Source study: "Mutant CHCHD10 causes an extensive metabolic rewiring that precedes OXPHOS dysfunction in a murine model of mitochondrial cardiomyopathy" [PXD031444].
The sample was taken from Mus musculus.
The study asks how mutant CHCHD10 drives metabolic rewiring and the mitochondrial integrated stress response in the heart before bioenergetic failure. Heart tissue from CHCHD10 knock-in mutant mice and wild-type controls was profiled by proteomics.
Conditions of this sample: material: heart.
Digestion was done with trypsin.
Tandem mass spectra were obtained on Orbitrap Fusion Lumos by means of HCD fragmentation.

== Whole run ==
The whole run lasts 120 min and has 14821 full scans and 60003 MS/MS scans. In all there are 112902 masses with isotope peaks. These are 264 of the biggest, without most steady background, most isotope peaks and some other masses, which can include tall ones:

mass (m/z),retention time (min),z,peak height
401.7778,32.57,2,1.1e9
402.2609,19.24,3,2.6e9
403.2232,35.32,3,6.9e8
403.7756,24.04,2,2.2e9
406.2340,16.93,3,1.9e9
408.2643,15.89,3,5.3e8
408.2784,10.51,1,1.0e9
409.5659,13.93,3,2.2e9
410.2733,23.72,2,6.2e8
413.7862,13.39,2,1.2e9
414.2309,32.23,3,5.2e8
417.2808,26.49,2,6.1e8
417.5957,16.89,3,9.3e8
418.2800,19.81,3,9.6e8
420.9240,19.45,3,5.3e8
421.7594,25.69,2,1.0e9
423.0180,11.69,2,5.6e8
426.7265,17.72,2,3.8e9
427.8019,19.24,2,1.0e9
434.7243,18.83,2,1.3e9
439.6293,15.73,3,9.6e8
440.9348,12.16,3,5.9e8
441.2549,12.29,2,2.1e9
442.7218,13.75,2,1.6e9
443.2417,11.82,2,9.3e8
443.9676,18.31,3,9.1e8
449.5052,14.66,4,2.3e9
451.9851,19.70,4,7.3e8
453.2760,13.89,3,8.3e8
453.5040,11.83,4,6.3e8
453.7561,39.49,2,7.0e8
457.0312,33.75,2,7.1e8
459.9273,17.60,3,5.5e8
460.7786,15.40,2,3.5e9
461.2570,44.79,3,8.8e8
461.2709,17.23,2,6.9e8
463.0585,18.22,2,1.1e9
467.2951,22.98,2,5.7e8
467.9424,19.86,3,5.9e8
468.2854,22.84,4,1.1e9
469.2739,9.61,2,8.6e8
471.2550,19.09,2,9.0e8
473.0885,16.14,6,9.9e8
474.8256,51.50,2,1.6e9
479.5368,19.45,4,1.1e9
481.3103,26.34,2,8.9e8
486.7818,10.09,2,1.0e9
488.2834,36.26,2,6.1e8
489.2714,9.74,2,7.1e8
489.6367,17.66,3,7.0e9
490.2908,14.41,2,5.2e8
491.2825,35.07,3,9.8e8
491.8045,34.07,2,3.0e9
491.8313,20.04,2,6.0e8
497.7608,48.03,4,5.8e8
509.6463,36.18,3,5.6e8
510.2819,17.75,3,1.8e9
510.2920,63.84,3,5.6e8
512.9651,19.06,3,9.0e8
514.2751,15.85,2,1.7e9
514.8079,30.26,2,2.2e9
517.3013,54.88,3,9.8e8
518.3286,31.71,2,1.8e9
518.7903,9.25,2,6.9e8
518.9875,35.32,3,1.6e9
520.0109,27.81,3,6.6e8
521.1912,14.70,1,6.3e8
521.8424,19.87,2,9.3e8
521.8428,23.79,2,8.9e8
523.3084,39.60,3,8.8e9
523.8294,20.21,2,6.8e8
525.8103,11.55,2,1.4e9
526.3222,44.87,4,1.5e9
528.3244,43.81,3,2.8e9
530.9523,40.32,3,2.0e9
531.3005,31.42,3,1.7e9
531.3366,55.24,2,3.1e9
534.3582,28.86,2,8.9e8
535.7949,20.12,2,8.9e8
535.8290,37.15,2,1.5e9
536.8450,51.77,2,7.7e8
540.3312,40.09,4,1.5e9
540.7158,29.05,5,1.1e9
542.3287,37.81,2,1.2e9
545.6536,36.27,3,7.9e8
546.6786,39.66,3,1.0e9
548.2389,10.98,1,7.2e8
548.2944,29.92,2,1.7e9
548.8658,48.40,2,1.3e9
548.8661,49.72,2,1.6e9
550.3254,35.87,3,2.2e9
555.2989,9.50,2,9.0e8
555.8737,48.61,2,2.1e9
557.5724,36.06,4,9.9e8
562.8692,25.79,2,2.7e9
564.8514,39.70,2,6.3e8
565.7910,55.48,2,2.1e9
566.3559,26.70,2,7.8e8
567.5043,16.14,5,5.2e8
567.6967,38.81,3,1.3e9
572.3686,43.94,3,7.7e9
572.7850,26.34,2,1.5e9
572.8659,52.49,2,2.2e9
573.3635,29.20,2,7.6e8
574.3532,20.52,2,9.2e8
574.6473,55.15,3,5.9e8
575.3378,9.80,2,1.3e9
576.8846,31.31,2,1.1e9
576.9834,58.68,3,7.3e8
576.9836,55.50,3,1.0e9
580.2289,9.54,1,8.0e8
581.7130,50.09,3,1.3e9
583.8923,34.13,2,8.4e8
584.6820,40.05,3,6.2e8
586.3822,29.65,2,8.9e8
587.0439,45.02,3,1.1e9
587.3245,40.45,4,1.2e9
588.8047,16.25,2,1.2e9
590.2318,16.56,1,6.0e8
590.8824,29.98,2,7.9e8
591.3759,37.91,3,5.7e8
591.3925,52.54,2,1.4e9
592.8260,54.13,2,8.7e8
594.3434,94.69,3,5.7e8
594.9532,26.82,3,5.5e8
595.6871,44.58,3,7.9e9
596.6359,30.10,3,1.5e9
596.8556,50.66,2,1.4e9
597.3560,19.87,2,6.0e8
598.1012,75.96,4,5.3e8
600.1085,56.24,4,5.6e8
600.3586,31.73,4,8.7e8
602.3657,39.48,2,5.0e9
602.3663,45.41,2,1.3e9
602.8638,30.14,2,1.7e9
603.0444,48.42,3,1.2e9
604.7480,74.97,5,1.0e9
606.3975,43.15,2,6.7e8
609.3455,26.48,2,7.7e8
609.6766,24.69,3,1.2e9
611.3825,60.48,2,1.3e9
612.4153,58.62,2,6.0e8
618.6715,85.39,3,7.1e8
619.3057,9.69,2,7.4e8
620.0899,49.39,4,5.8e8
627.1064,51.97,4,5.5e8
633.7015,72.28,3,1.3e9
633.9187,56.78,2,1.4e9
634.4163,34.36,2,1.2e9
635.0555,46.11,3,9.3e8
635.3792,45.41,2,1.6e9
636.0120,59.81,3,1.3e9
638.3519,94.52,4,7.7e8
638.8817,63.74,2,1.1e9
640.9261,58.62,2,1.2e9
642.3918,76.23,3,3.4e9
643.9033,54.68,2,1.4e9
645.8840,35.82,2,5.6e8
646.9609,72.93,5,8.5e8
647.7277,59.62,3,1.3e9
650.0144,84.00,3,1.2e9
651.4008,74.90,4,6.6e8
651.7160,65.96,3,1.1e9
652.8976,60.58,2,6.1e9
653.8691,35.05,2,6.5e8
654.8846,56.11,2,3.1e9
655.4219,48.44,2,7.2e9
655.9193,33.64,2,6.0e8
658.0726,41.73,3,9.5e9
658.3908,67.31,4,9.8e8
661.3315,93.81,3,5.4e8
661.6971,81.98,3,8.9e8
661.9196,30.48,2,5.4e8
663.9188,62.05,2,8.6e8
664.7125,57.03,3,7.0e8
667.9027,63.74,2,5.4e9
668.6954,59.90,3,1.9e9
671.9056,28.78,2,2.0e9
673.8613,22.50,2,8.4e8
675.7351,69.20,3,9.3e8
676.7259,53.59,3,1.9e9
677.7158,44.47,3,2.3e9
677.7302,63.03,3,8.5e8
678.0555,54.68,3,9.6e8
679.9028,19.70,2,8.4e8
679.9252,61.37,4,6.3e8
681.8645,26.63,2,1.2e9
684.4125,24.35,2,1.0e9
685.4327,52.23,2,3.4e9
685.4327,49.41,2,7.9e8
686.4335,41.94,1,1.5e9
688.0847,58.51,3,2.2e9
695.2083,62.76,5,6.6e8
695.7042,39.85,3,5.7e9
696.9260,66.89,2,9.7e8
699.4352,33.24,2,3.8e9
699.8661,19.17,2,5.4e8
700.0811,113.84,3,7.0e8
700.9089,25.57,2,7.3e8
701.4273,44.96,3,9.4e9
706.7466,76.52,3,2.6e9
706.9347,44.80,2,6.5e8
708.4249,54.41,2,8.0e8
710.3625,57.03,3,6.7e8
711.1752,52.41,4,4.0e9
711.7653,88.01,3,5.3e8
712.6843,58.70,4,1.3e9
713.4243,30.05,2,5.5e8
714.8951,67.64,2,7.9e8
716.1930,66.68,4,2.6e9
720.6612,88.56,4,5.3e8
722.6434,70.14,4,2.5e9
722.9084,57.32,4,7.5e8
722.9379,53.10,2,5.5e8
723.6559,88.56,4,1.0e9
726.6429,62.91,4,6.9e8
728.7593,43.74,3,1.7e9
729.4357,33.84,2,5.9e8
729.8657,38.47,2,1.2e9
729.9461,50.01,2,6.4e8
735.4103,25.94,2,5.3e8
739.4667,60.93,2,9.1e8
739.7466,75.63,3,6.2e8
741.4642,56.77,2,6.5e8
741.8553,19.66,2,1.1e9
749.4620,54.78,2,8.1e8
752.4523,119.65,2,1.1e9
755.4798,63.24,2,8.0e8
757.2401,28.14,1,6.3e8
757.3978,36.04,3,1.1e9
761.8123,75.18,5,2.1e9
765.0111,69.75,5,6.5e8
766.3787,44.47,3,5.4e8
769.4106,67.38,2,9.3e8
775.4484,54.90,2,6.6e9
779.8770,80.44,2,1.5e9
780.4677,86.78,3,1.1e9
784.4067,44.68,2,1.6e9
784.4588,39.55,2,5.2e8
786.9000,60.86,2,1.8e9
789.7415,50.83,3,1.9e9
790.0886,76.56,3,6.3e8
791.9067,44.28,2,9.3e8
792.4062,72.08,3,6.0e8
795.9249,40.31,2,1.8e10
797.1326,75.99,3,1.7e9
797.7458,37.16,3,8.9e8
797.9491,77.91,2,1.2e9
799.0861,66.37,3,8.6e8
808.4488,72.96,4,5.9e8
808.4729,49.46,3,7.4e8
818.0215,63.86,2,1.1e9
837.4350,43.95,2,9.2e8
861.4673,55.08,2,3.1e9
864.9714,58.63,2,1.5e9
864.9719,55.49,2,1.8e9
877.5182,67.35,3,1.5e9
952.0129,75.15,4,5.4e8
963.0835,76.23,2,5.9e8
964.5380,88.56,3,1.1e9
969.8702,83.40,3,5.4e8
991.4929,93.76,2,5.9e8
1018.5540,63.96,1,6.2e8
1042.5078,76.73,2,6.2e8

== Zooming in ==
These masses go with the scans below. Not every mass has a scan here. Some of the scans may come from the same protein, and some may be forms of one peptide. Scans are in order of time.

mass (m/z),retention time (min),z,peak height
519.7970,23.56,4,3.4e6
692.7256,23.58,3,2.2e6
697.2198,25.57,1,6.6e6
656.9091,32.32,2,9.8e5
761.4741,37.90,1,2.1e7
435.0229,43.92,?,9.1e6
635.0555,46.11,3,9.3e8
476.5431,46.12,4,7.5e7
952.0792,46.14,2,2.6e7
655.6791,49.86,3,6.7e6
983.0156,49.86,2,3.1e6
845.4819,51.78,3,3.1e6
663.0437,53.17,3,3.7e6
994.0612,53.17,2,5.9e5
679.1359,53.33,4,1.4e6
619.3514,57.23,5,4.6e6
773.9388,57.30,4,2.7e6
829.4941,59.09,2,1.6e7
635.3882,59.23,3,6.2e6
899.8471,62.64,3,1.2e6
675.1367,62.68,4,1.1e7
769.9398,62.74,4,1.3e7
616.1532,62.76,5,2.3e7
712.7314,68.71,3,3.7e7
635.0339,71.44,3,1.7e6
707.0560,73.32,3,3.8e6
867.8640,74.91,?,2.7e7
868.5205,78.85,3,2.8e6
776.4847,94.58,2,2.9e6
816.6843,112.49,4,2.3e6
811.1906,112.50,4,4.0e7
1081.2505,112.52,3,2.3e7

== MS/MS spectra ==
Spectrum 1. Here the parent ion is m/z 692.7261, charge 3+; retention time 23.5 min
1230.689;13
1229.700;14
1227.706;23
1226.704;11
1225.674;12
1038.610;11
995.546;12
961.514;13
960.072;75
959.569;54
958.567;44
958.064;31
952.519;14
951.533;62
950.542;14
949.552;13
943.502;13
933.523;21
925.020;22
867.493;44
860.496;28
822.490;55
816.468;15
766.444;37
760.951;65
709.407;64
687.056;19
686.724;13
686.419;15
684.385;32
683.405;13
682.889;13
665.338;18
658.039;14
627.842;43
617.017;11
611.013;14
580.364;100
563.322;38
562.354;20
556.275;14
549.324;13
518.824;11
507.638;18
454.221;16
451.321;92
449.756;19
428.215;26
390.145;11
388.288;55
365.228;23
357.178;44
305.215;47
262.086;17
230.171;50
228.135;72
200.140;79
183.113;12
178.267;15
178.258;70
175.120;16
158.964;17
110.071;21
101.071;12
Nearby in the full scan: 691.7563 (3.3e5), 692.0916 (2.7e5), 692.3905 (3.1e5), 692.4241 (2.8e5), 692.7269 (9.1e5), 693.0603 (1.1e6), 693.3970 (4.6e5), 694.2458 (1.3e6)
Assigned peaks: 451.321 y(1) +K(+304.21) | 580.364 y(2) +E | 709.407 y(3) +E | 822.490 y(4) +L | 951.533 y(5) +E | 760.951 y(7)++ +HK(+304.21) | 860.496 y(9)++ +AQ | 925.020 y(10)++ +E | 617.017 y(10)+++ | 228.135 b(2) +NL | 357.178 b(3) +E | 428.215 b(4) +A | 556.275 b(5) +Q | 563.322 b(7)++ +HK(+304.21) | 627.842 b(8)++ +E | 684.385 b(9)++ +L | 562.354 y(2)-H2O | 933.523 y(5)-H2O | 816.468 y(8)-NH3++ | 200.140 a(2) | 686.724 precursor-H2O+++ | 687.056 precursor-NH3+++ | 101.071 immonium Q | 110.071 immonium H | 305.215 tag ion
Best hit: NLEAQHK(+304.21)ELEEK(+304.21)
Probability: 0.99

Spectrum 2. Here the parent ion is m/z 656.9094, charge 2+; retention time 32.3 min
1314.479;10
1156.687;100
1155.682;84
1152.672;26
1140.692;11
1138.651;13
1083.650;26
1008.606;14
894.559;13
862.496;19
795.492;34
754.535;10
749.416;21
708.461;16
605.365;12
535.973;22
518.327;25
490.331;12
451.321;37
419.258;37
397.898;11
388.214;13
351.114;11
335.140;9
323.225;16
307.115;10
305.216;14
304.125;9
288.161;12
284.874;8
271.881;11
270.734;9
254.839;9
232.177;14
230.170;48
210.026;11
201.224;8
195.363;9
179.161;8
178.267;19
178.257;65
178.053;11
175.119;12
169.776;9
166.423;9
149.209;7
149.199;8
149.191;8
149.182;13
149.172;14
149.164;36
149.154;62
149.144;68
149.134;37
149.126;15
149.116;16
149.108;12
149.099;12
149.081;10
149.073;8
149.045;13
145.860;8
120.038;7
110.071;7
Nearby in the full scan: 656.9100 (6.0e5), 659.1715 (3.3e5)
Assigned peaks: 451.321 y(1) +K(+304.21) | 708.461 y(4) +GSL | 795.492 y(5) +S | 894.559 y(6) +V | 419.258 b(1) +(+304.21)-N | 518.327 b(2) +V | 605.365 b(3) +S | 749.416 b(5) +GS | 862.496 b(6) +L | 490.331 a(2) | 305.216 tag ion
Best hit: (+304.21)-NVSGSLK(+304.21)
Probability: 0.95

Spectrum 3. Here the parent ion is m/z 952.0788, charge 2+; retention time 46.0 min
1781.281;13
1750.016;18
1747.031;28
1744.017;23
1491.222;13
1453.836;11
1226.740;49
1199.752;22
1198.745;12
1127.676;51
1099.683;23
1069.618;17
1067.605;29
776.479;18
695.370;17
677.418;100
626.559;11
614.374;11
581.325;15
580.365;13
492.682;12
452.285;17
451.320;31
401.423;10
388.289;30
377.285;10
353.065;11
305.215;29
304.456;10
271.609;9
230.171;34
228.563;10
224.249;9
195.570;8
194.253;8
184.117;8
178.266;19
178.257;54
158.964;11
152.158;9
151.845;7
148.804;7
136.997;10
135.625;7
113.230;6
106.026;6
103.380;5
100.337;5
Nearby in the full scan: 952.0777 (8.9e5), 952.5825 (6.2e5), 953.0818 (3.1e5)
Assigned peaks: 451.320 y(1) +K(+304.21) | 580.365 y(2) +E | 677.418 y(3) +P | 776.479 y(4) +V | 452.285 b(1) +(+304.21)-F | 581.325 b(2) +E | 695.370 b(3) +N | 1127.676 b(4) +K(+304.21) | 1226.740 b(5) +V | 1099.683 a(4) | 1198.745 a(5) | 305.215 tag ion
Best hit: (+304.21)-FENK(+304.21)VPEK(+304.21)
Probability: 0.99

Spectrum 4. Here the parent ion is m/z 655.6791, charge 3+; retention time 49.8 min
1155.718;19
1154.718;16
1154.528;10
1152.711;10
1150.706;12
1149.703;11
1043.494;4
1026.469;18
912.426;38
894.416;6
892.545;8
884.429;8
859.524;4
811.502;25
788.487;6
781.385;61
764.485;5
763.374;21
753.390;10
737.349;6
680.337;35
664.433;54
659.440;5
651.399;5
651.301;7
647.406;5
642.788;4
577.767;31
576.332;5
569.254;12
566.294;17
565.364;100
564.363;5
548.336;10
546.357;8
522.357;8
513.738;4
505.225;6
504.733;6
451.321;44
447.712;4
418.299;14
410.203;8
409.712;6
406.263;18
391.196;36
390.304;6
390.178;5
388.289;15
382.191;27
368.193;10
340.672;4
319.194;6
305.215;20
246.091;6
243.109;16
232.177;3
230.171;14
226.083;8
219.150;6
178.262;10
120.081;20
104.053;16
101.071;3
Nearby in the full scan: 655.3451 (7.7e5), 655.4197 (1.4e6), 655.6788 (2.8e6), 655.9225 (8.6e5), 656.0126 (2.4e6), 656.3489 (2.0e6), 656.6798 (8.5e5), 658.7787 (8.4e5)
Assigned peaks: 451.321 y(1) +K(+304.21) | 565.364 y(2) +N | 664.433 y(3) +V | 811.502 y(4) +F | 406.263 b(1) +(+304.21)-T | 566.294 b(2) +C(+57.02) | 680.337 b(3) +N | 781.385 b(4) +T | 912.426 b(5) +M | 1026.469 b(6) +N | 1154.528 b(7) +Q | 548.336 y(2)-NH3 | 647.406 y(3)-NH3 | 763.374 b(4)-H2O | 894.416 b(5)-H2O | 753.390 a(4) | 884.429 a(5) | 243.109 internal NQ | 246.091 internal MN | 390.178 internal NQF | 101.071 immonium Q | 104.053 immonium M | 120.081 immonium F | 305.215 tag ion
Best hit: (+304.21)-TC(+57.02)NTMNQFVNK(+304.21)
Probability: 0.99

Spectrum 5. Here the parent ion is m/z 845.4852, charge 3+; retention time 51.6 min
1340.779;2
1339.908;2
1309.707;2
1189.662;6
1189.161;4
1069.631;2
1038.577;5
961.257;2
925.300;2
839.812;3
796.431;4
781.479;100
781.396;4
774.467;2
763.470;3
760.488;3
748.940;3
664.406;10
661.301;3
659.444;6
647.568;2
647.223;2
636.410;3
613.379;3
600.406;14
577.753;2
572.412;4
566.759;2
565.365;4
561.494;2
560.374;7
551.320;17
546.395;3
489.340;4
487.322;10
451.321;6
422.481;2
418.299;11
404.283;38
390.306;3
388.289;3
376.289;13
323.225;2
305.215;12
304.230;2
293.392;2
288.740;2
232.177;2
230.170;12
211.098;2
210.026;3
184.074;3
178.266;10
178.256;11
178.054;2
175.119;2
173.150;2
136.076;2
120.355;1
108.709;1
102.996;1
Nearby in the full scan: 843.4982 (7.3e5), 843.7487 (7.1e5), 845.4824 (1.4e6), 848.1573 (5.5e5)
Assigned peaks: 451.321 y(1) +K(+304.21) | 565.365 y(2) +N | 613.379 y(5)++ +NNK(+304.21) | 1340.779 y(6) +D | 748.940 y(8)++ +GV | 418.299 b(1) +(+304.21)-L | 489.340 b(2) +A | 560.374 b(3) +A | 659.444 b(4) +V | 760.488 b(5) +T | 1038.577 b(7) +YN(+0.98) | 1309.707 b(10) +GVD | 390.306 a(1) | 839.812 precursor-NH3+++ | 136.076 immonium Y | 305.215 tag ion
Best hit: (+304.21)-LAAVTYN(+0.98)GVDNNK(+304.21)NK(+304.21)
Probability: 0.90

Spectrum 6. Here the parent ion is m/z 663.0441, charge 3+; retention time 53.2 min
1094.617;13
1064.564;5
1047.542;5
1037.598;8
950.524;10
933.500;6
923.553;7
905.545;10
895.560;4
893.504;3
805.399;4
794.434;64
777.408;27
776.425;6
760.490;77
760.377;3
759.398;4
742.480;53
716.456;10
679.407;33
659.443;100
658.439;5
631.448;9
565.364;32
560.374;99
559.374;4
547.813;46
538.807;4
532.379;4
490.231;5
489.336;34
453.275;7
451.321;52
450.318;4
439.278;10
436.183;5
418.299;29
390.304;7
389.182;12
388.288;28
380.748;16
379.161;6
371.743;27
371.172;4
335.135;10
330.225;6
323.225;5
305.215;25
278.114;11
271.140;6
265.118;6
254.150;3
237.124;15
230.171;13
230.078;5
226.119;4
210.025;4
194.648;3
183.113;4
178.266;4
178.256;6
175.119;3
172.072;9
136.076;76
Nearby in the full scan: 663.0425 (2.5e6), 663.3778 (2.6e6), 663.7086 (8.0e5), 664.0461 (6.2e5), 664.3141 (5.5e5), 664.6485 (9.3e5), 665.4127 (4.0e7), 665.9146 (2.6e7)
Against scan 5, the neutral mass is about 547.32 Da lighter. Recurring here: scan 5's b(1), b(2), b(3), b(4), b(5), y(1) and y(2).
Assigned peaks: 451.321 y(1) +K(+304.21) | 565.364 y(2) +N | 679.407 y(3) +N | 794.434 y(4) +D | 893.504 y(5) +V | 950.524 y(6) +G | 1064.564 y(7) +N | 418.299 b(1) +(+304.21)-L | 489.336 b(2) +A | 560.374 b(3) +A | 659.443 b(4) +V | 760.490 b(5) +T | 923.553 b(6) +Y | 1037.598 b(7) +N | 1094.617 b(8) +G | 776.425 y(4)-H2O | 777.408 y(4)-NH3 | 933.500 y(6)-NH3 | 1047.542 y(7)-NH3 | 742.480 b(5)-H2O | 905.545 b(6)-H2O | 390.304 a(1) | 532.379 a(3) | 631.448 a(4) | 895.560 a(6) | 172.072 internal NG | 230.078 internal DN | 237.124 internal TY-CO | 265.118 internal TY | 271.140 internal NGV | 278.114 internal YN | 335.135 internal YNG | 379.161 internal TYN | 436.183 internal TYNG | 136.076 immonium Y | 305.215 tag ion
Best hit: (+304.21)-LAAVTYNGVDNNK(+304.21)
Probability: 0.99

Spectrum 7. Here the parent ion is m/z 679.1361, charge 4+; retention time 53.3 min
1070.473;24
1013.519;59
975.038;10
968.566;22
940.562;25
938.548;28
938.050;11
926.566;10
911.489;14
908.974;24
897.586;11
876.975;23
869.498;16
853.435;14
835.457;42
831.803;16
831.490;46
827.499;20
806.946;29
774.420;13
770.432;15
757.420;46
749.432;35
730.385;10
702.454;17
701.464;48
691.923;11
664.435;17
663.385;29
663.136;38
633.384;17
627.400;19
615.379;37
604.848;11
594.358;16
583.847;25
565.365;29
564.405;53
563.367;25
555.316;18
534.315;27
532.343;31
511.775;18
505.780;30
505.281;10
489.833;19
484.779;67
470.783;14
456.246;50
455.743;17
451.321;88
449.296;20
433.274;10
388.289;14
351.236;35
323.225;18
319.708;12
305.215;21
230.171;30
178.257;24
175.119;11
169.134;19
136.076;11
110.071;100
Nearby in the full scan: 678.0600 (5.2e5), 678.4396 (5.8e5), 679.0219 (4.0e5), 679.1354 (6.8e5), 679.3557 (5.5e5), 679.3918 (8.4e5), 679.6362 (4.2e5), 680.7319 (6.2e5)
Assigned peaks: 451.321 y(1) +K(+304.21) | 564.405 y(2) +L | 701.464 y(3) +H | 351.236 y(3)++ | 897.586 y(5) +PV | 449.296 y(5)++ | 433.274 b(1) +(+304.21)-Q | 489.833 b(3)++ +K(+304.21)L | 563.367 b(4)++ +F | 627.400 b(5)++ +Q | 691.923 b(6)++ +E | 749.432 b(7)++ +D | 806.946 b(8)++ +N(+0.98) | 835.457 b(9)++ +G | 908.974 b(10)++ +M(+15.99) | 663.136 precursor-CH4SO++++ | 110.071 immonium H | 305.215 tag ion | 663.385 precursor-CH4SO++++ isotope
Best hit: (+304.21)-QK(+304.21)LFQEDN(+0.98)GM(+15.99)PVHLK(+304.21)
Probability: 0.98

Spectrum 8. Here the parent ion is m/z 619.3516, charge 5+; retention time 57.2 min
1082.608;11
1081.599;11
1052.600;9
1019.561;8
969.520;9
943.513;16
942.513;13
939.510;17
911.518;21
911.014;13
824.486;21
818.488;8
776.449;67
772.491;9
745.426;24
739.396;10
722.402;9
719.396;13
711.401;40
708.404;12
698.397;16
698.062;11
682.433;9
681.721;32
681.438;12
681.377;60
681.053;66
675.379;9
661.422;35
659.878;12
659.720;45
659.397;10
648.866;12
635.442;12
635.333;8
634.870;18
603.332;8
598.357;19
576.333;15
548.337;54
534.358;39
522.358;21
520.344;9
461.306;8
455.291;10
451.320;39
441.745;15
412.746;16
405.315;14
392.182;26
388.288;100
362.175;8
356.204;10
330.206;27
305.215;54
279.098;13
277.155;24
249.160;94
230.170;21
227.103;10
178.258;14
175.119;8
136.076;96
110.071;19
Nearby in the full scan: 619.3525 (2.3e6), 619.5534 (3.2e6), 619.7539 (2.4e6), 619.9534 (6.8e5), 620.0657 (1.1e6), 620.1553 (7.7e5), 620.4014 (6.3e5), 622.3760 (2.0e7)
Assigned peaks: 451.320 y(1) +K(+304.21) | 598.357 y(2) +M(+15.99) | 745.426 y(3) +F | 441.745 y(4)++ +H | 969.520 y(5) +S | 635.333 y(8)++ +SVN | 681.053 y(12)+++ | 719.396 y(13)+++ +D | 277.155 b(2) +LY | 392.182 b(3) +D | 824.486 b(4) +K(+304.21) | 412.746 b(4)++ | 1052.600 b(6) +ID | 534.358 y(2)-CH4SO | 818.488 y(4)-CH4SO | 1019.561 y(6)-CH4SO | 603.332 y(8)-CH4SO++ | 249.160 a(2) | 661.422 internal DK(+304.21)I | 711.401 internal YDK(+304.21) | 772.491 internal PEK(+304.21)L | 776.449 internal DK(+304.21)ID | 110.071 immonium H | 136.076 immonium Y | 305.215 tag ion
Best hit: LYDK(+304.21)IDPEK(+304.21)LSVNSHFM(+15.99)K(+304.21)
Probability: 0.99

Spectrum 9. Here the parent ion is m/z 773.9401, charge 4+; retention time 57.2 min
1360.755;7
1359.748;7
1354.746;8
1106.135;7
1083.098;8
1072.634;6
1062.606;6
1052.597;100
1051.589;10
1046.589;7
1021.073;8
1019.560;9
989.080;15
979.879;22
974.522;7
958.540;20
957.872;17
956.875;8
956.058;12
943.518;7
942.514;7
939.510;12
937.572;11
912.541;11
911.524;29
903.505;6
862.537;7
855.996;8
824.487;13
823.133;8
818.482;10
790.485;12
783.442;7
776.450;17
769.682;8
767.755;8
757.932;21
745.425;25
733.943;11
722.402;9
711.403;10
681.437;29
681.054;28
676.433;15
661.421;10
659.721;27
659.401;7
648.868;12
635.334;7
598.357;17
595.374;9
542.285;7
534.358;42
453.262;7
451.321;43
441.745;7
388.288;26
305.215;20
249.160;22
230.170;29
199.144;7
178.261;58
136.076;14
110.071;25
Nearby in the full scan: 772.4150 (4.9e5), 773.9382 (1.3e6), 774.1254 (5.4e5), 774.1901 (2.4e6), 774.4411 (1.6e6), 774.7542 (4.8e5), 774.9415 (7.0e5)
The same neutral mass as scan 8, at another charge and at about the same time. Shared peaks include that scan's b(4), b(6), y(1), y(2), y(3), y(4)++, y(8)++ and y(12)+++.
Assigned peaks: 451.321 y(1) +K(+304.21) | 598.357 y(2) +M(+15.99) | 745.425 y(3) +F | 441.745 y(4)++ +H | 542.285 y(6)++ +NS | 635.334 y(8)++ +SV | 1021.073 y(12)++ | 681.054 y(12)+++ | 824.487 b(4) | 937.572 b(5) +I | 1052.597 b(6) +D | 855.996 b(9)++ +PEK(+304.21) | 912.541 b(10)++ +L | 956.058 b(11)++ +S | 1062.606 b(13)++ +VN | 1106.135 b(14)++ +S | 783.442 b(15)+++ +H | 534.358 y(2)-CH4SO | 818.482 y(4)-CH4SO | 1019.560 y(6)-CH4SO | 989.080 y(12)-CH4SO++ | 249.160 a(2) | 769.682 precursor-NH3++++ | 661.421 internal DK(+304.21)I | 711.403 internal YDK(+304.21) | 776.450 internal DK(+304.21)ID | 110.071 immonium H | 136.076 immonium Y | 305.215 tag ion
Best hit: LYDK(+304.21)IDPEK(+304.21)LSVNSHFM(+15.99)K(+304.21)
Probability: 0.99

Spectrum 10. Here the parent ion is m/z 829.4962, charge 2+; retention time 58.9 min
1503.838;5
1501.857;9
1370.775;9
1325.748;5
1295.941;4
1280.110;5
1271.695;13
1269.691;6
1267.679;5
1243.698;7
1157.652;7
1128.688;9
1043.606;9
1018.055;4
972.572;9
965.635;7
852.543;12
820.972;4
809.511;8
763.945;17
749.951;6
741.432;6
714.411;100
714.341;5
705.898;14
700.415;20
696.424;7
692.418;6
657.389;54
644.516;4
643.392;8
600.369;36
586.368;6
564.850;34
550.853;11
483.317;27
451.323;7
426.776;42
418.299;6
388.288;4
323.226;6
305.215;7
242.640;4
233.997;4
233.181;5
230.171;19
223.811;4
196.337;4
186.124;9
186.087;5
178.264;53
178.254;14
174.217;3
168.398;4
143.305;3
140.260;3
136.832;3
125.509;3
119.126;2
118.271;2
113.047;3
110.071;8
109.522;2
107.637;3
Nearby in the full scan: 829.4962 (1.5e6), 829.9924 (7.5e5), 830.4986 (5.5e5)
Assigned peaks: none made
Best hit: no reliable match

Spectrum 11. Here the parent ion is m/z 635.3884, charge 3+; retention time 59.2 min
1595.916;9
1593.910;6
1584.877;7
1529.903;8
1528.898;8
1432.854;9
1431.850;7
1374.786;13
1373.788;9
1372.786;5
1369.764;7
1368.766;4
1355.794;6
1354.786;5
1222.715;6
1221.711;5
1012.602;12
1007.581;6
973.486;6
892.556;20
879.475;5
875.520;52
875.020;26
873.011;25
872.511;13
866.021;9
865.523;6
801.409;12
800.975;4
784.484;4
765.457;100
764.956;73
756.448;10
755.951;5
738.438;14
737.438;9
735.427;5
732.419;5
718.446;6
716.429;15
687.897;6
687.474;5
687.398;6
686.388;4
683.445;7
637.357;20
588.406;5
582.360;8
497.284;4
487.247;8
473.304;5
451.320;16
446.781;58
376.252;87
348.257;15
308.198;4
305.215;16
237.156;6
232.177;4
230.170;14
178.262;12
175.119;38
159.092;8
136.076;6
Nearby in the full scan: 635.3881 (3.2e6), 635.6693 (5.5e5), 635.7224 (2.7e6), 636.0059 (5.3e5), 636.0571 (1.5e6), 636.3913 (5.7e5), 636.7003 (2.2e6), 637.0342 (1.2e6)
Assigned peaks: 175.119 y(1) +R | 892.556 y(5) | 446.781 y(5)++ | 1007.581 y(6) +D | 1221.711 y(8) +TL | 1431.850 y(10) +PL | 716.429 y(10)++ | 1528.898 y(11) +P | 764.956 y(11)++ | 376.252 b(1) +(+304.21)-A | 473.304 b(2) +P | 683.445 b(4) +PL | 784.484 b(5) +T | 1012.602 b(7) +LD | 865.523 b(11)++ | 875.520 y(5)-NH3 | 755.951 y(11)-H2O++ | 756.448 y(11)-NH3++ | 348.257 a(1) | 308.198 internal PPL | 637.357 internal PPLTLD | 718.446 internal DGIK(+304.21) | 305.215 tag ion | 765.457 y(11)++ isotope | 866.021 b(11)++ isotope | 1222.715 y(8) isotope | 1432.854 y(10) isotope | 1529.903 y(11) isotope
Best hit: (+304.21)-APPLTLDGIK(+304.21)DR
Probability: 0.99

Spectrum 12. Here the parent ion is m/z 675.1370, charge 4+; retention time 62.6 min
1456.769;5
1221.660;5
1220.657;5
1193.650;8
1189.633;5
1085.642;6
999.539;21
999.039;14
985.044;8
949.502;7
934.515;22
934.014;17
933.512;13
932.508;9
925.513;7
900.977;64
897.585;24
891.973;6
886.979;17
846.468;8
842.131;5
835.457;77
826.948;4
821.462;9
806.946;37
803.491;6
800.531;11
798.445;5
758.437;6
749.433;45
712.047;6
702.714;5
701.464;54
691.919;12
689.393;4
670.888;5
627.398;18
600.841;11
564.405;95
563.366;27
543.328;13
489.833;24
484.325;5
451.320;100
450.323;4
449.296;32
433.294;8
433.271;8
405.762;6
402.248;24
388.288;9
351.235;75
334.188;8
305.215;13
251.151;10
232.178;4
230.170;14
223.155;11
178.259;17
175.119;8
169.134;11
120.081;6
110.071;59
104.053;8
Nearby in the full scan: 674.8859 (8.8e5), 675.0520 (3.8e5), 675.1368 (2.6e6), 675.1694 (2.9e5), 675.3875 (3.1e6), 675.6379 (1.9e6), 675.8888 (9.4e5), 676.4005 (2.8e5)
Compared with scan 7, the neutral mass is about 16.00 Da lighter. Recurring here: that scan's b(8)++, b(9)++, y(1), y(2), y(3), y(3)++, y(5) and y(5)++. Shifted by that mass, divided by the ion's charge: scan 7's b(10)++ to 900.977.
Assigned peaks: 451.320 y(1) +K(+304.21) | 564.405 y(2) +L | 701.464 y(3) +H | 351.235 y(3)++ | 800.531 y(4) +V | 897.585 y(5) +P | 449.296 y(5)++ | 1085.642 y(7) +GM | 543.328 y(7)++ | 600.841 y(8)++ +N(+0.98) | 433.271 b(1) +(+304.21)-Q | 433.294 b(2)++ +K(+304.21) | 489.833 b(3)++ +L | 563.366 b(4)++ +F | 627.398 b(5)++ +Q | 691.919 b(6)++ +E | 749.433 b(7)++ +D | 806.946 b(8)++ +N(+0.98) | 835.457 b(9)++ +G | 900.977 b(10)++ +M | 949.502 b(11)++ +P | 999.039 b(12)++ +V | 712.047 b(13)+++ +H | 826.948 b(9)-NH3++ | 891.973 b(10)-H2O++ | 223.155 internal HL-CO | 251.151 internal HL | 334.188 internal PVH | 104.053 immonium M | 110.071 immonium H | 120.081 immonium F | 305.215 tag ion | 999.539 b(12)++ isotope
Best hit: (+304.21)-QK(+304.21)LFQEDN(+0.98)GMPVHLK(+304.21)
Probability: 0.99

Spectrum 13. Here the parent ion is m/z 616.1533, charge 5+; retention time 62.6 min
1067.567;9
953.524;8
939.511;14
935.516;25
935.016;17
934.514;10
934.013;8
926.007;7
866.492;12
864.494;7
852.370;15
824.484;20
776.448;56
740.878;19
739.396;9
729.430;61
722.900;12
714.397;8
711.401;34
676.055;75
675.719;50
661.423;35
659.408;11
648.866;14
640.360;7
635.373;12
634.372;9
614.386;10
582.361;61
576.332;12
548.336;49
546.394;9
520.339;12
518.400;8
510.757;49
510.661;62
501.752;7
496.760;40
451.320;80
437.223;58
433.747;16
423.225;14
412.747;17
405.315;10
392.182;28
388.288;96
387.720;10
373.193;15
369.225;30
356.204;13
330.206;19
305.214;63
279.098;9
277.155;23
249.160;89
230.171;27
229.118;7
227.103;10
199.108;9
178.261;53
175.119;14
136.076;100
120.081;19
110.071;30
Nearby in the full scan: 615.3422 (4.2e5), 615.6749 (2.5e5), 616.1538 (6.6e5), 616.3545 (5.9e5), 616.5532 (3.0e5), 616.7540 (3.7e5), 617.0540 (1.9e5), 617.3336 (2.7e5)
Against scan 8, this peptide measures about 15.99 Da lighter. Recurring here: scan 8's b(2), b(3), b(4), b(4)++ and y(1). Shifted by that mass, divided by the ion's charge: scan 8's y(2) to 582.361, y(3) to 729.430, y(4)++ to 433.747, y(5) to 953.524, y(12)+++ to 675.719.
Assigned peaks: 451.320 y(1) +K(+304.21) | 582.361 y(2) +M | 729.430 y(3) +F | 866.492 y(4) +H | 433.747 y(4)++ | 953.524 y(5) +S | 1067.567 y(6) +N | 675.719 y(12)+++ | 277.155 b(2) +LY | 392.182 b(3) +D | 824.484 b(4) +K(+304.21) | 412.747 b(4)++ | 935.516 y(5)-H2O | 249.160 a(2) | 659.408 internal PEK(+304.21) | 661.423 internal DK(+304.21)I | 711.401 internal YDK(+304.21) | 776.448 internal DK(+304.21)ID | 110.071 immonium H | 120.081 immonium F | 136.076 immonium Y | 305.214 tag ion | 676.055 y(12)+++ isotope
Best hit: LYDK(+304.21)IDPEK(+304.21)LSVNSHFMK(+304.21)
Probability: 0.99

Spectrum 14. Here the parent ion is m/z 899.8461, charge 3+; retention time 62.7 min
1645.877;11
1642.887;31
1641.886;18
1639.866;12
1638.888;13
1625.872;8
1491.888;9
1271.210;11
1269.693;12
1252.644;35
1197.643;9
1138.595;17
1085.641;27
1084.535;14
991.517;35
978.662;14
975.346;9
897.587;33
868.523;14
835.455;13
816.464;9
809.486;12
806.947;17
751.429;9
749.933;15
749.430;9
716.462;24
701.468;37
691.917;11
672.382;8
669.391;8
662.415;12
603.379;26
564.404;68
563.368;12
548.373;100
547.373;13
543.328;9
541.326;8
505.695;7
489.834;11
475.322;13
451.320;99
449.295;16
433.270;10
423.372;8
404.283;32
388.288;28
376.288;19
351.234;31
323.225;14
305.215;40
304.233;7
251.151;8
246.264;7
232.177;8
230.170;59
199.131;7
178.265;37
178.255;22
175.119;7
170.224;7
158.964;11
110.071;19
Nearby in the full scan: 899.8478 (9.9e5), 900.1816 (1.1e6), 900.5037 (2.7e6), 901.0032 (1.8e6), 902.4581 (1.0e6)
Same neutral mass as scan 12, at another charge and at about the same time. The peaks in common include scan 12's y(1), y(2), y(3), y(3)++, y(5), y(5)++, y(7) and y(7)++.
Assigned peaks: 451.320 y(1) +K(+304.21) | 564.404 y(2) +L | 701.468 y(3) +H | 351.234 y(3)++ | 897.587 y(5) +PV | 449.295 y(5)++ | 1085.641 y(7) +GM | 543.328 y(7)++ | 433.270 b(1) +(+304.21)-Q | 978.662 b(3) +K(+304.21)L | 489.834 b(3)++ | 563.368 b(4)++ +F | 691.917 b(6)++ +QE | 749.430 b(7)++ +D | 806.947 b(8)++ +N(+0.98) | 835.455 b(9)++ +G | 547.373 y(2)-NH3 | 110.071 immonium H | 305.215 tag ion | 749.933 b(7)++ isotope
Best hit: (+304.21)-QK(+304.21)LFQEDN(+0.98)GMPVHLK(+304.21)
Probability: 0.90

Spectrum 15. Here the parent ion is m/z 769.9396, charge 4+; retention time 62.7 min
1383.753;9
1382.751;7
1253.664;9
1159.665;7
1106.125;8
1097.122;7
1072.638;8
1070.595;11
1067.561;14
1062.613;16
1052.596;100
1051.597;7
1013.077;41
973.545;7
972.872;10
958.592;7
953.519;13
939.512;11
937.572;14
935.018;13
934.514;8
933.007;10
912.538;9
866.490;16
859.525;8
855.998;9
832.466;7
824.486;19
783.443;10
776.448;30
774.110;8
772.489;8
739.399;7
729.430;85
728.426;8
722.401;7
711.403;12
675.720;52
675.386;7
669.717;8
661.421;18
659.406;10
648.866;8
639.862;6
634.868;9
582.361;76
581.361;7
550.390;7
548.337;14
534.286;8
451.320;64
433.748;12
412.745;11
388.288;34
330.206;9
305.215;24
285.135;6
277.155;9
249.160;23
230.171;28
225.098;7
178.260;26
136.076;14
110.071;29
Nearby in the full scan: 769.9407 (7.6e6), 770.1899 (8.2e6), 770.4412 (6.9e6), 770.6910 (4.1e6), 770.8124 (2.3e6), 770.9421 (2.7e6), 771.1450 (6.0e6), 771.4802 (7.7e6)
Same neutral mass as scan 13, at another charge and at about the same time. Recurring here: scan 13's y(1), y(2), y(3), y(4), y(4)++, y(5), y(6) and y(12)+++.
Assigned peaks: 451.320 y(1) +K(+304.21) | 582.361 y(2) +M | 729.430 y(3) +F | 866.490 y(4) +H | 433.748 y(4)++ | 953.519 y(5) +S | 1067.561 y(6) +N | 534.286 y(6)++ | 1253.664 y(8) +SV | 1013.077 y(12)++ | 675.720 y(12)+++ | 1070.595 y(13)++ +D | 277.155 b(2) +LY | 824.486 b(4) +DK(+304.21) | 412.745 b(4)++ | 937.572 b(5) +I | 1052.596 b(6) +D | 855.998 b(9)++ +PEK(+304.21) | 912.538 b(10)++ +L | 1062.613 b(13)++ +SVN | 1106.125 b(14)++ +S | 783.443 b(15)+++ +H | 832.466 b(16)+++ +F | 1097.122 b(14)-H2O++ | 249.160 a(2) | 225.098 internal SH | 285.135 internal HF | 548.337 internal DK(+304.21) | 659.406 internal PEK(+304.21) | 661.421 internal DK(+304.21)I | 711.403 internal YDK(+304.21) | 772.489 internal PEK(+304.21)L | 776.448 internal DK(+304.21)ID | 859.525 internal PEK(+304.21)LS | 958.592 internal PEK(+304.21)LSV | 110.071 immonium H | 136.076 immonium Y | 305.215 tag ion
Best hit: LYDK(+304.21)IDPEK(+304.21)LSVNSHFMK(+304.21)
Probability: 0.99

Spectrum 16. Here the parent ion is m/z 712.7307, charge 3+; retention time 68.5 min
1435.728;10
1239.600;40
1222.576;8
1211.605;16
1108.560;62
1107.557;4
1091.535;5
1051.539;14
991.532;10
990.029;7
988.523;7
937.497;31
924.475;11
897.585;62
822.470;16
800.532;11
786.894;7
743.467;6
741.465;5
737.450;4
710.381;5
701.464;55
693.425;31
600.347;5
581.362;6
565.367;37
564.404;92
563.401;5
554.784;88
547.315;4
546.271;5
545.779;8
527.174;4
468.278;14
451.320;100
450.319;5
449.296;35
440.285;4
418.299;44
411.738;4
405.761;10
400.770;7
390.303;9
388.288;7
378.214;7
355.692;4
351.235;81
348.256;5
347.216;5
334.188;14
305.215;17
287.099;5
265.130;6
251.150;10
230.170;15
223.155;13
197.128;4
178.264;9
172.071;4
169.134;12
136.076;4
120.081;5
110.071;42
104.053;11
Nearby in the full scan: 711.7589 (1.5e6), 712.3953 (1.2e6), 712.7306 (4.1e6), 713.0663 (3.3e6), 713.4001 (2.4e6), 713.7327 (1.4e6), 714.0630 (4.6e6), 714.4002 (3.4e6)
Compared with scan 14, the neutral mass is about 561.35 Da lighter. Shared peaks include that scan's y(1), y(2), y(3), y(3)++, y(5) and y(5)++.
Assigned peaks: 451.320 y(1) +K(+304.21) | 564.404 y(2) +L | 701.464 y(3) +H | 351.235 y(3)++ | 800.532 y(4) +V | 400.770 y(4)++ | 897.585 y(5) +P | 449.296 y(5)++ | 600.347 y(8)++ +NGM | 418.299 b(1) +(+304.21)-L | 565.367 b(2) +F | 693.425 b(3) +Q | 822.470 b(4) +E | 937.497 b(5) +D | 1051.539 b(6) +N | 1108.560 b(7) +G | 1239.600 b(8) +M | 1435.728 b(10) +PV | 786.894 b(11)++ +H | 1091.535 b(7)-NH3 | 1222.576 b(8)-NH3 | 390.303 a(1) | 1211.605 a(8) | 169.134 internal PV-CO | 172.071 internal NG | 197.128 internal PV | 223.155 internal HL-CO | 251.150 internal HL | 287.099 internal DNG | 334.188 internal PVH | 104.053 immonium M | 110.071 immonium H | 120.081 immonium F | 305.215 tag ion
Best hit: (+304.21)-LFQEDNGMPVHLK(+304.21)
Probability: 0.99

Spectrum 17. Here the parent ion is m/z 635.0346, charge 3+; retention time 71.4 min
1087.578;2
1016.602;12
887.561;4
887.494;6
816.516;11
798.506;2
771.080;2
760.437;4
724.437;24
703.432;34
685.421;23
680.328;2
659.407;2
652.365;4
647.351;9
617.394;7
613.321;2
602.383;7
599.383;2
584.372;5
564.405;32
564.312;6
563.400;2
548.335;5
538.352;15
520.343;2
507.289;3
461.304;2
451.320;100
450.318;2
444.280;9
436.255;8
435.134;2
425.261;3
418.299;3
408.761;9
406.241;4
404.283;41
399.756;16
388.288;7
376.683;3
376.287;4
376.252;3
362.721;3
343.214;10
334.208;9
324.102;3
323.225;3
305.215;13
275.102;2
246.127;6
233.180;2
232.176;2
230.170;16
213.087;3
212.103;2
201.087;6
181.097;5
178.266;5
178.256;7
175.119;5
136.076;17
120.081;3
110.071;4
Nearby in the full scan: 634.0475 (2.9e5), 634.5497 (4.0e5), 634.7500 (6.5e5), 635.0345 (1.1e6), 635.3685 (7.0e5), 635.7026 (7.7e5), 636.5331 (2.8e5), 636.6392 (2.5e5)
Assigned peaks: 451.320 y(1) +K(+304.21) | 564.405 y(2) +I | 724.437 y(3) +C(+57.02) | 362.721 y(3)++ | 887.494 y(4) +Y | 1087.578 y(6) +AE | 404.283 b(1) +(+304.21)-V | 602.383 b(3) +PT | 703.432 b(4) +T | 816.516 b(5) +L | 1016.602 b(7) +AE | 584.372 b(3)-H2O | 685.421 b(4)-H2O | 798.506 b(5)-H2O | 376.287 a(1) | 201.087 internal AE | 324.102 internal YC(+57.02) | 613.321 internal PTTLAE | 136.076 immonium Y | 305.215 tag ion
Best hit: (+304.21)-VPTTLAEYC(+57.02)IK(+304.21)
Probability: 0.99

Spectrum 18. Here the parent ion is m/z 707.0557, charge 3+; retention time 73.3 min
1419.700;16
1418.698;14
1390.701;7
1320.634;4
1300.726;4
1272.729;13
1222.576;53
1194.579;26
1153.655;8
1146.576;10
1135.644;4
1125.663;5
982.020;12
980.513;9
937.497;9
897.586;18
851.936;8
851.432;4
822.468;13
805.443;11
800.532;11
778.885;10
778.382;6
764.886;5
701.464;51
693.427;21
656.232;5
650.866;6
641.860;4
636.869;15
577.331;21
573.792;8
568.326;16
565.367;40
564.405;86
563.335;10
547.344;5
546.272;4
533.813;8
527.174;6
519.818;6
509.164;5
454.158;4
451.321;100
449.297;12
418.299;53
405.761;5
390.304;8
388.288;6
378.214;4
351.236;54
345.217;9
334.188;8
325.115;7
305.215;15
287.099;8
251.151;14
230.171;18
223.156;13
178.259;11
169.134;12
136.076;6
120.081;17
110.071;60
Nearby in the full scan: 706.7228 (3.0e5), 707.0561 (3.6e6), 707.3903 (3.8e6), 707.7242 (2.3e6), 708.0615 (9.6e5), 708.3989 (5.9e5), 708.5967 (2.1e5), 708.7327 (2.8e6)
Compared with scan 16, the neutral mass is about 17.03 Da lighter. Recurring here: that scan's b(5), y(1), y(2), y(3), y(3)++, y(4), y(5) and y(5)++. Moved by the same mass, divided by the ion's charge: that scan's b(8) to 1222.576, b(10) to 1418.698, b(11)++ to 778.382.
Assigned peaks: 451.321 y(1) +K(+304.21) | 564.405 y(2) +L | 701.464 y(3) +H | 351.236 y(3)++ | 800.532 y(4) +V | 897.586 y(5) +P | 449.297 y(5)++ | 851.432 y(12)++ | 418.299 b(1) +(+304.21)-L | 565.367 b(2) +F | 693.427 b(3) +Q | 822.468 b(4) +E | 937.497 b(5) +D | 1222.576 b(8) +N(-17.03)GM | 1418.698 b(10) +PV | 778.382 b(11)++ +H | 805.443 b(4)-NH3 | 390.304 a(1) | 1194.579 a(8) | 1390.701 a(10) | 223.156 internal HL-CO | 251.151 internal HL | 334.188 internal PVH | 110.071 immonium H | 120.081 immonium F | 305.215 tag ion | 778.885 b(11)++ isotope | 851.936 y(12)++ isotope | 1419.700 b(10) isotope
Best hit: (+304.21)-LFQEDN(-17.03)GMPVHLK(+304.21)
Probability: 0.75

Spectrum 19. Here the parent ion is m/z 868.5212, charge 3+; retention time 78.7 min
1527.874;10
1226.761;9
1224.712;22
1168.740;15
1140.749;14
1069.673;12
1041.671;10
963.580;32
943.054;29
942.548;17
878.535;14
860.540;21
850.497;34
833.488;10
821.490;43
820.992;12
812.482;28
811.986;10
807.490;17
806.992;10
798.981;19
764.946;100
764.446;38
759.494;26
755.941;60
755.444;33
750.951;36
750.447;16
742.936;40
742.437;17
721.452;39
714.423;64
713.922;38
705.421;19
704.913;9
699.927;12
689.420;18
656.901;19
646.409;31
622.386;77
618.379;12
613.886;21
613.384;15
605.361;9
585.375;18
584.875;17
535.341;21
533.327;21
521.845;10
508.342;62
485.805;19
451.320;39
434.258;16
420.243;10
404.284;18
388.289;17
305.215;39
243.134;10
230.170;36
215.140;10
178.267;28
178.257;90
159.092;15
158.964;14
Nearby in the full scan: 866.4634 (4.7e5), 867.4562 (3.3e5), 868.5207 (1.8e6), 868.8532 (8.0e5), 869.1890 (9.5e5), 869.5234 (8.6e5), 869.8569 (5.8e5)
Assigned peaks: 451.320 y(1) +K(+304.21) | 508.342 y(2) +G | 622.386 y(3) +N | 721.452 y(4) +V | 850.497 y(5) +E | 963.580 y(6) +I | 420.243 b(1) +(+304.21)-D | 485.805 b(6)++ | 1069.673 b(7) +V | 535.341 b(7)++ | 1168.740 b(8) +V | 584.875 b(8)++ | 613.384 b(9)++ +G | 656.901 b(10)++ +S | 713.922 b(11)++ +N | 1527.874 b(12) +T | 764.446 b(12)++ | 820.992 b(13)++ +I | 605.361 y(3)-NH3 | 704.913 b(11)-H2O++ | 755.444 b(12)-H2O++ | 811.986 b(13)-H2O++ | 812.482 b(13)-NH3++ | 1041.671 a(7) | 1140.749 a(8) | 215.140 internal TI | 243.134 internal IE | 305.215 tag ion | 585.375 b(8)++ isotope | 613.886 b(9)++ isotope | 714.423 b(11)++ isotope | 755.941 b(12)-H2O++ isotope
Best hit: (+304.21)-DRLPLAVVGSNTIIEVNGK(+304.21)
Probability: 0.98

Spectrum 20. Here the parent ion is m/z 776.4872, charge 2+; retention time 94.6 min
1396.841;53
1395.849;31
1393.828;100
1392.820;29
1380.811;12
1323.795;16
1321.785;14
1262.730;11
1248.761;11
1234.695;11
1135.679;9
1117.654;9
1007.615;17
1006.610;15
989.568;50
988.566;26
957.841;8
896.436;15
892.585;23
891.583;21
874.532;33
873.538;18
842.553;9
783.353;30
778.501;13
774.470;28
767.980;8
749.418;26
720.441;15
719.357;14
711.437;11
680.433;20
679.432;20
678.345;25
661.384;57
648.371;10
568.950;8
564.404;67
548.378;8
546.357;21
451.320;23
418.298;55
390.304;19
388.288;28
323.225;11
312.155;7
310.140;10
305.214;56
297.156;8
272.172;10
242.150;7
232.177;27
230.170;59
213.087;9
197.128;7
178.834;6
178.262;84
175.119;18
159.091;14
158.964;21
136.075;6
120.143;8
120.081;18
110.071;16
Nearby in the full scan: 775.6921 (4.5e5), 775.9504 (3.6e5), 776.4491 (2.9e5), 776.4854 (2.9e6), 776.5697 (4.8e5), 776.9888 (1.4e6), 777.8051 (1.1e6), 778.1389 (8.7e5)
Assigned peaks: 451.320 y(1) +K(+304.21) | 564.404 y(2) +I | 679.432 y(3) +D | 778.501 y(4) +V | 891.583 y(5) +L | 1006.610 y(6) +D | 418.298 b(1) +(+304.21)-L | 546.357 b(2) +Q | 661.384 b(3) +D | 774.470 b(4) +L | 873.538 b(5) +V | 988.566 b(6) +D | 390.304 a(1) | 305.214 tag ion | 892.585 y(5) isotope | 1007.615 y(6) isotope
Best hit: (+304.21)-LQDLVDIK(+304.21)
Probability: 0.55
Competing matches: (+304.21)-LQDLDVIK(+304.21), 0.15
The peaks leave doubt about the order of one residue pair.

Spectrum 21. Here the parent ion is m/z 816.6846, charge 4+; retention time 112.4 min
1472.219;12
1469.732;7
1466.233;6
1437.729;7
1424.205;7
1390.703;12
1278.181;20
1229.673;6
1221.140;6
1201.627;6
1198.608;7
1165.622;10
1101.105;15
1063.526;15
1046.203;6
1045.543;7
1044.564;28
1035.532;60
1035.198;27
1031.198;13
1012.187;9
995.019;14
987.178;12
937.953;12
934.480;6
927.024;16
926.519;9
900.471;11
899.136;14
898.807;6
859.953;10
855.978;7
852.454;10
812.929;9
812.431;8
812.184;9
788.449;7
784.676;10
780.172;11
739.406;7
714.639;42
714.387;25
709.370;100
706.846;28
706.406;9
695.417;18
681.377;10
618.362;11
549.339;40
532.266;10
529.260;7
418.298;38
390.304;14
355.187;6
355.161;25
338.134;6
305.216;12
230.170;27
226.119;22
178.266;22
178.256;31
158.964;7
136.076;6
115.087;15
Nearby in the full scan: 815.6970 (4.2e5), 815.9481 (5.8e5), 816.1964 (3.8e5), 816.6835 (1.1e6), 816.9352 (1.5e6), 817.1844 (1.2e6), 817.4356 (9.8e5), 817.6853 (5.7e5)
Assigned peaks: 695.417 y(6)++ | 788.449 y(8)++ +AD | 926.519 y(10)++ +YI | 995.019 y(11)++ +D(+21.98) | 1044.564 y(12)++ +V | 1101.105 y(13)++ +I | 1165.622 y(14)++ +E | 1278.181 y(16)++ +PQ | 852.454 y(16)+++ | 418.298 b(1) +(+304.21)-L | 549.339 b(2) +M | 709.370 b(3) +C(+57.02) | 934.480 b(5) +PQ | 1063.526 b(6) +E | 1221.140 y(15)-NH3++ | 390.304 a(1) | 681.377 a(3) | 1035.532 a(6) | 812.184 precursor-H2O++++ | 812.431 precursor-NH3++++ | 355.161 internal PQE | 136.076 immonium Y | 305.216 tag ion | 927.024 y(10)++ isotope
Best hit: (+304.21)-LMC(+57.02)PQEIVDYIADK(+304.21)K(+304.21)DVYE and a sodium ion in place of a proton (+21.982 Da), position not fixed by the fragments
Probability: 0.90

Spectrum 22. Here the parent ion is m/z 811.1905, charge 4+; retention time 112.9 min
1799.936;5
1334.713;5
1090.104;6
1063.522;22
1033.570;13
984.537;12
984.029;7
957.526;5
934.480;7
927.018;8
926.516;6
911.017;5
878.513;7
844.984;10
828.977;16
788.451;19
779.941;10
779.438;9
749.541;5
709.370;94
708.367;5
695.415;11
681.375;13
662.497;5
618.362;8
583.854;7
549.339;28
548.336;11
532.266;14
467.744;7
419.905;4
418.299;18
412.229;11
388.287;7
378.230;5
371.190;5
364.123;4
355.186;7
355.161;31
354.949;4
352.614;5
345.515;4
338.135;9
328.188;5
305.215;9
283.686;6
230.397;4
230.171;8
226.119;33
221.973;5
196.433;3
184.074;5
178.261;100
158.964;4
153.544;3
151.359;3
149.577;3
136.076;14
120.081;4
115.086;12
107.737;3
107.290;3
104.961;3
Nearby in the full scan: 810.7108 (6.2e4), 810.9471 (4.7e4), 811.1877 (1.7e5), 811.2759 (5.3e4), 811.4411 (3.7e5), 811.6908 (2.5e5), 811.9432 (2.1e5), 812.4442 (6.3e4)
Relative to scan 21, the neutral mass is about 21.98 Da lighter. The peaks in common include that scan's b(1), b(2), b(3), b(5), b(6), y(6)++, y(8)++ and y(10)++. Shifted by that mass, divided by the ion's charge: scan 21's y(11)++ to 984.029, y(12)++ to 1033.570, y(13)++ to 1090.104.
Assigned peaks: 957.526 y(5) | 695.415 y(6)++ +K(+304.21) | 788.451 y(8)++ +AD | 844.984 y(9)++ +I | 926.516 y(10)++ +Y | 984.029 y(11)++ +D | 1033.570 y(12)++ +V | 1090.104 y(13)++ +I | 418.299 b(1) +(+304.21)-L | 549.339 b(2) +M | 709.370 b(3) +C(+57.02) | 934.480 b(5) +PQ | 1063.522 b(6) +E | 779.438 y(8)-H2O++ | 779.941 y(8)-NH3++ | 681.375 a(3) | 226.119 internal PQ | 328.188 internal IVD | 355.161 internal PQE | 371.190 internal QEI | 548.336 internal DK(+304.21) | 136.076 immonium Y | 305.215 tag ion | 927.018 y(10)++ isotope | 984.537 y(11)++ isotope
Best hit: (+304.21)-LMC(+57.02)PQEIVDYIADK(+304.21)K(+304.21)DVYE
Probability: 0.99

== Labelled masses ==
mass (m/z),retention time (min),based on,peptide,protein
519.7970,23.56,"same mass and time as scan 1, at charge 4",NLEAQHK(+304.21)ELEEK(+304.21),Septin7
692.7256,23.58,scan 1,NLEAQHK(+304.21)ELEEK(+304.21),Septin7
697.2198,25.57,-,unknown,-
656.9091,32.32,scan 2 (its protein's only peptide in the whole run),(+304.21)-NVSGSLK(+304.21),Stk4 (rests on one peptide)
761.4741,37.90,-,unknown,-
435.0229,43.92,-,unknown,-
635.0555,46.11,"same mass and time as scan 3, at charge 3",(+304.21)-FENK(+304.21)VPEK(+304.21),Cox7a2
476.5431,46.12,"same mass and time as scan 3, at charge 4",(+304.21)-FENK(+304.21)VPEK(+304.21),Cox7a2
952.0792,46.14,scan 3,(+304.21)-FENK(+304.21)VPEK(+304.21),Cox7a2
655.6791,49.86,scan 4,(+304.21)-TC(+57.02)NTMNQFVNK(+304.21),Cops6
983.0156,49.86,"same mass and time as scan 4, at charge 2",(+304.21)-TC(+57.02)NTMNQFVNK(+304.21),Cops6
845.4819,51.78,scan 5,(+304.21)-LAAVTYN(+0.98)GVDNNK(+304.21)NK(+304.21),Septin7
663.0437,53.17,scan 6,(+304.21)-LAAVTYNGVDNNK(+304.21),Septin7
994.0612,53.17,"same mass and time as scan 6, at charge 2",(+304.21)-LAAVTYNGVDNNK(+304.21),Septin7
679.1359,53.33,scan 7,(+304.21)-QK(+304.21)LFQEDN(+0.98)GM(+15.99)PVHLK(+304.21),Cox7a2
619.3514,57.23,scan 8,LYDK(+304.21)IDPEK(+304.21)LSVNSHFM(+15.99)K(+304.21),Ndufab1
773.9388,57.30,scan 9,LYDK(+304.21)IDPEK(+304.21)LSVNSHFM(+15.99)K(+304.21),Ndufab1
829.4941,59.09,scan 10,unknown,-
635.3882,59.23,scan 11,(+304.21)-APPLTLDGIK(+304.21)DR,Ndufab1
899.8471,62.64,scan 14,(+304.21)-QK(+304.21)LFQEDN(+0.98)GMPVHLK(+304.21),Cox7a2
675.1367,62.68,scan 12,(+304.21)-QK(+304.21)LFQEDN(+0.98)GMPVHLK(+304.21),Cox7a2
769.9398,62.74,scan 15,LYDK(+304.21)IDPEK(+304.21)LSVNSHFMK(+304.21),Ndufab1
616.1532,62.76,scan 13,LYDK(+304.21)IDPEK(+304.21)LSVNSHFMK(+304.21),Ndufab1
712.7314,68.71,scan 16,(+304.21)-LFQEDNGMPVHLK(+304.21),Cox7a2
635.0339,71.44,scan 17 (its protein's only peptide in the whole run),(+304.21)-VPTTLAEYC(+57.02)IK(+304.21),Ube2r2 (rests on one peptide)
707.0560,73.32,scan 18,(+304.21)-LFQEDN(-17.03)GMPVHLK(+304.21) (uncertain),"Cox7a2, if the peptide is right"
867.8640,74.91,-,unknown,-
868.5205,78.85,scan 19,(+304.21)-DRLPLAVVGSNTIIEVNGK(+304.21),Septin7
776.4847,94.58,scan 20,(+304.21)-LQDLVDIK(+304.21) (uncertain),-
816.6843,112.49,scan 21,"(+304.21)-LMC(+57.02)PQEIVDYIADK(+304.21)K(+304.21)DVYE plus a sodium ion in place of a proton (+21.982 Da), site not determined",Ndufab1
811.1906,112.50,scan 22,(+304.21)-LMC(+57.02)PQEIVDYIADK(+304.21)K(+304.21)DVYE,Ndufab1
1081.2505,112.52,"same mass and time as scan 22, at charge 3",(+304.21)-LMC(+57.02)PQEIVDYIADK(+304.21)K(+304.21)DVYE,Ndufab1

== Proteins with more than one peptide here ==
- Scans 1, 5, 6 and 19: 4 peptides of Septin-7 (Septin7, O55131). These scans cover residues 241-259, 313-327 and 388-399 of its 436 residues.
- Scans 3, 7, 12, 14 and 16: 3 peptides of Cytochrome c oxidase subunit 7A2, mitochondrial (Cox7a2, P48771). These scans cover residues 24-46 of its 83 residues. Scan 18 may belong here too.
- Scans 8, 9, 11, 13, 15, 21 and 22: 3 peptides of Acyl carrier protein, mitochondrial (Ndufab1, Q9CR21). These scans cover residues 71-82, 89-106 and 138-156 of its 156 residues.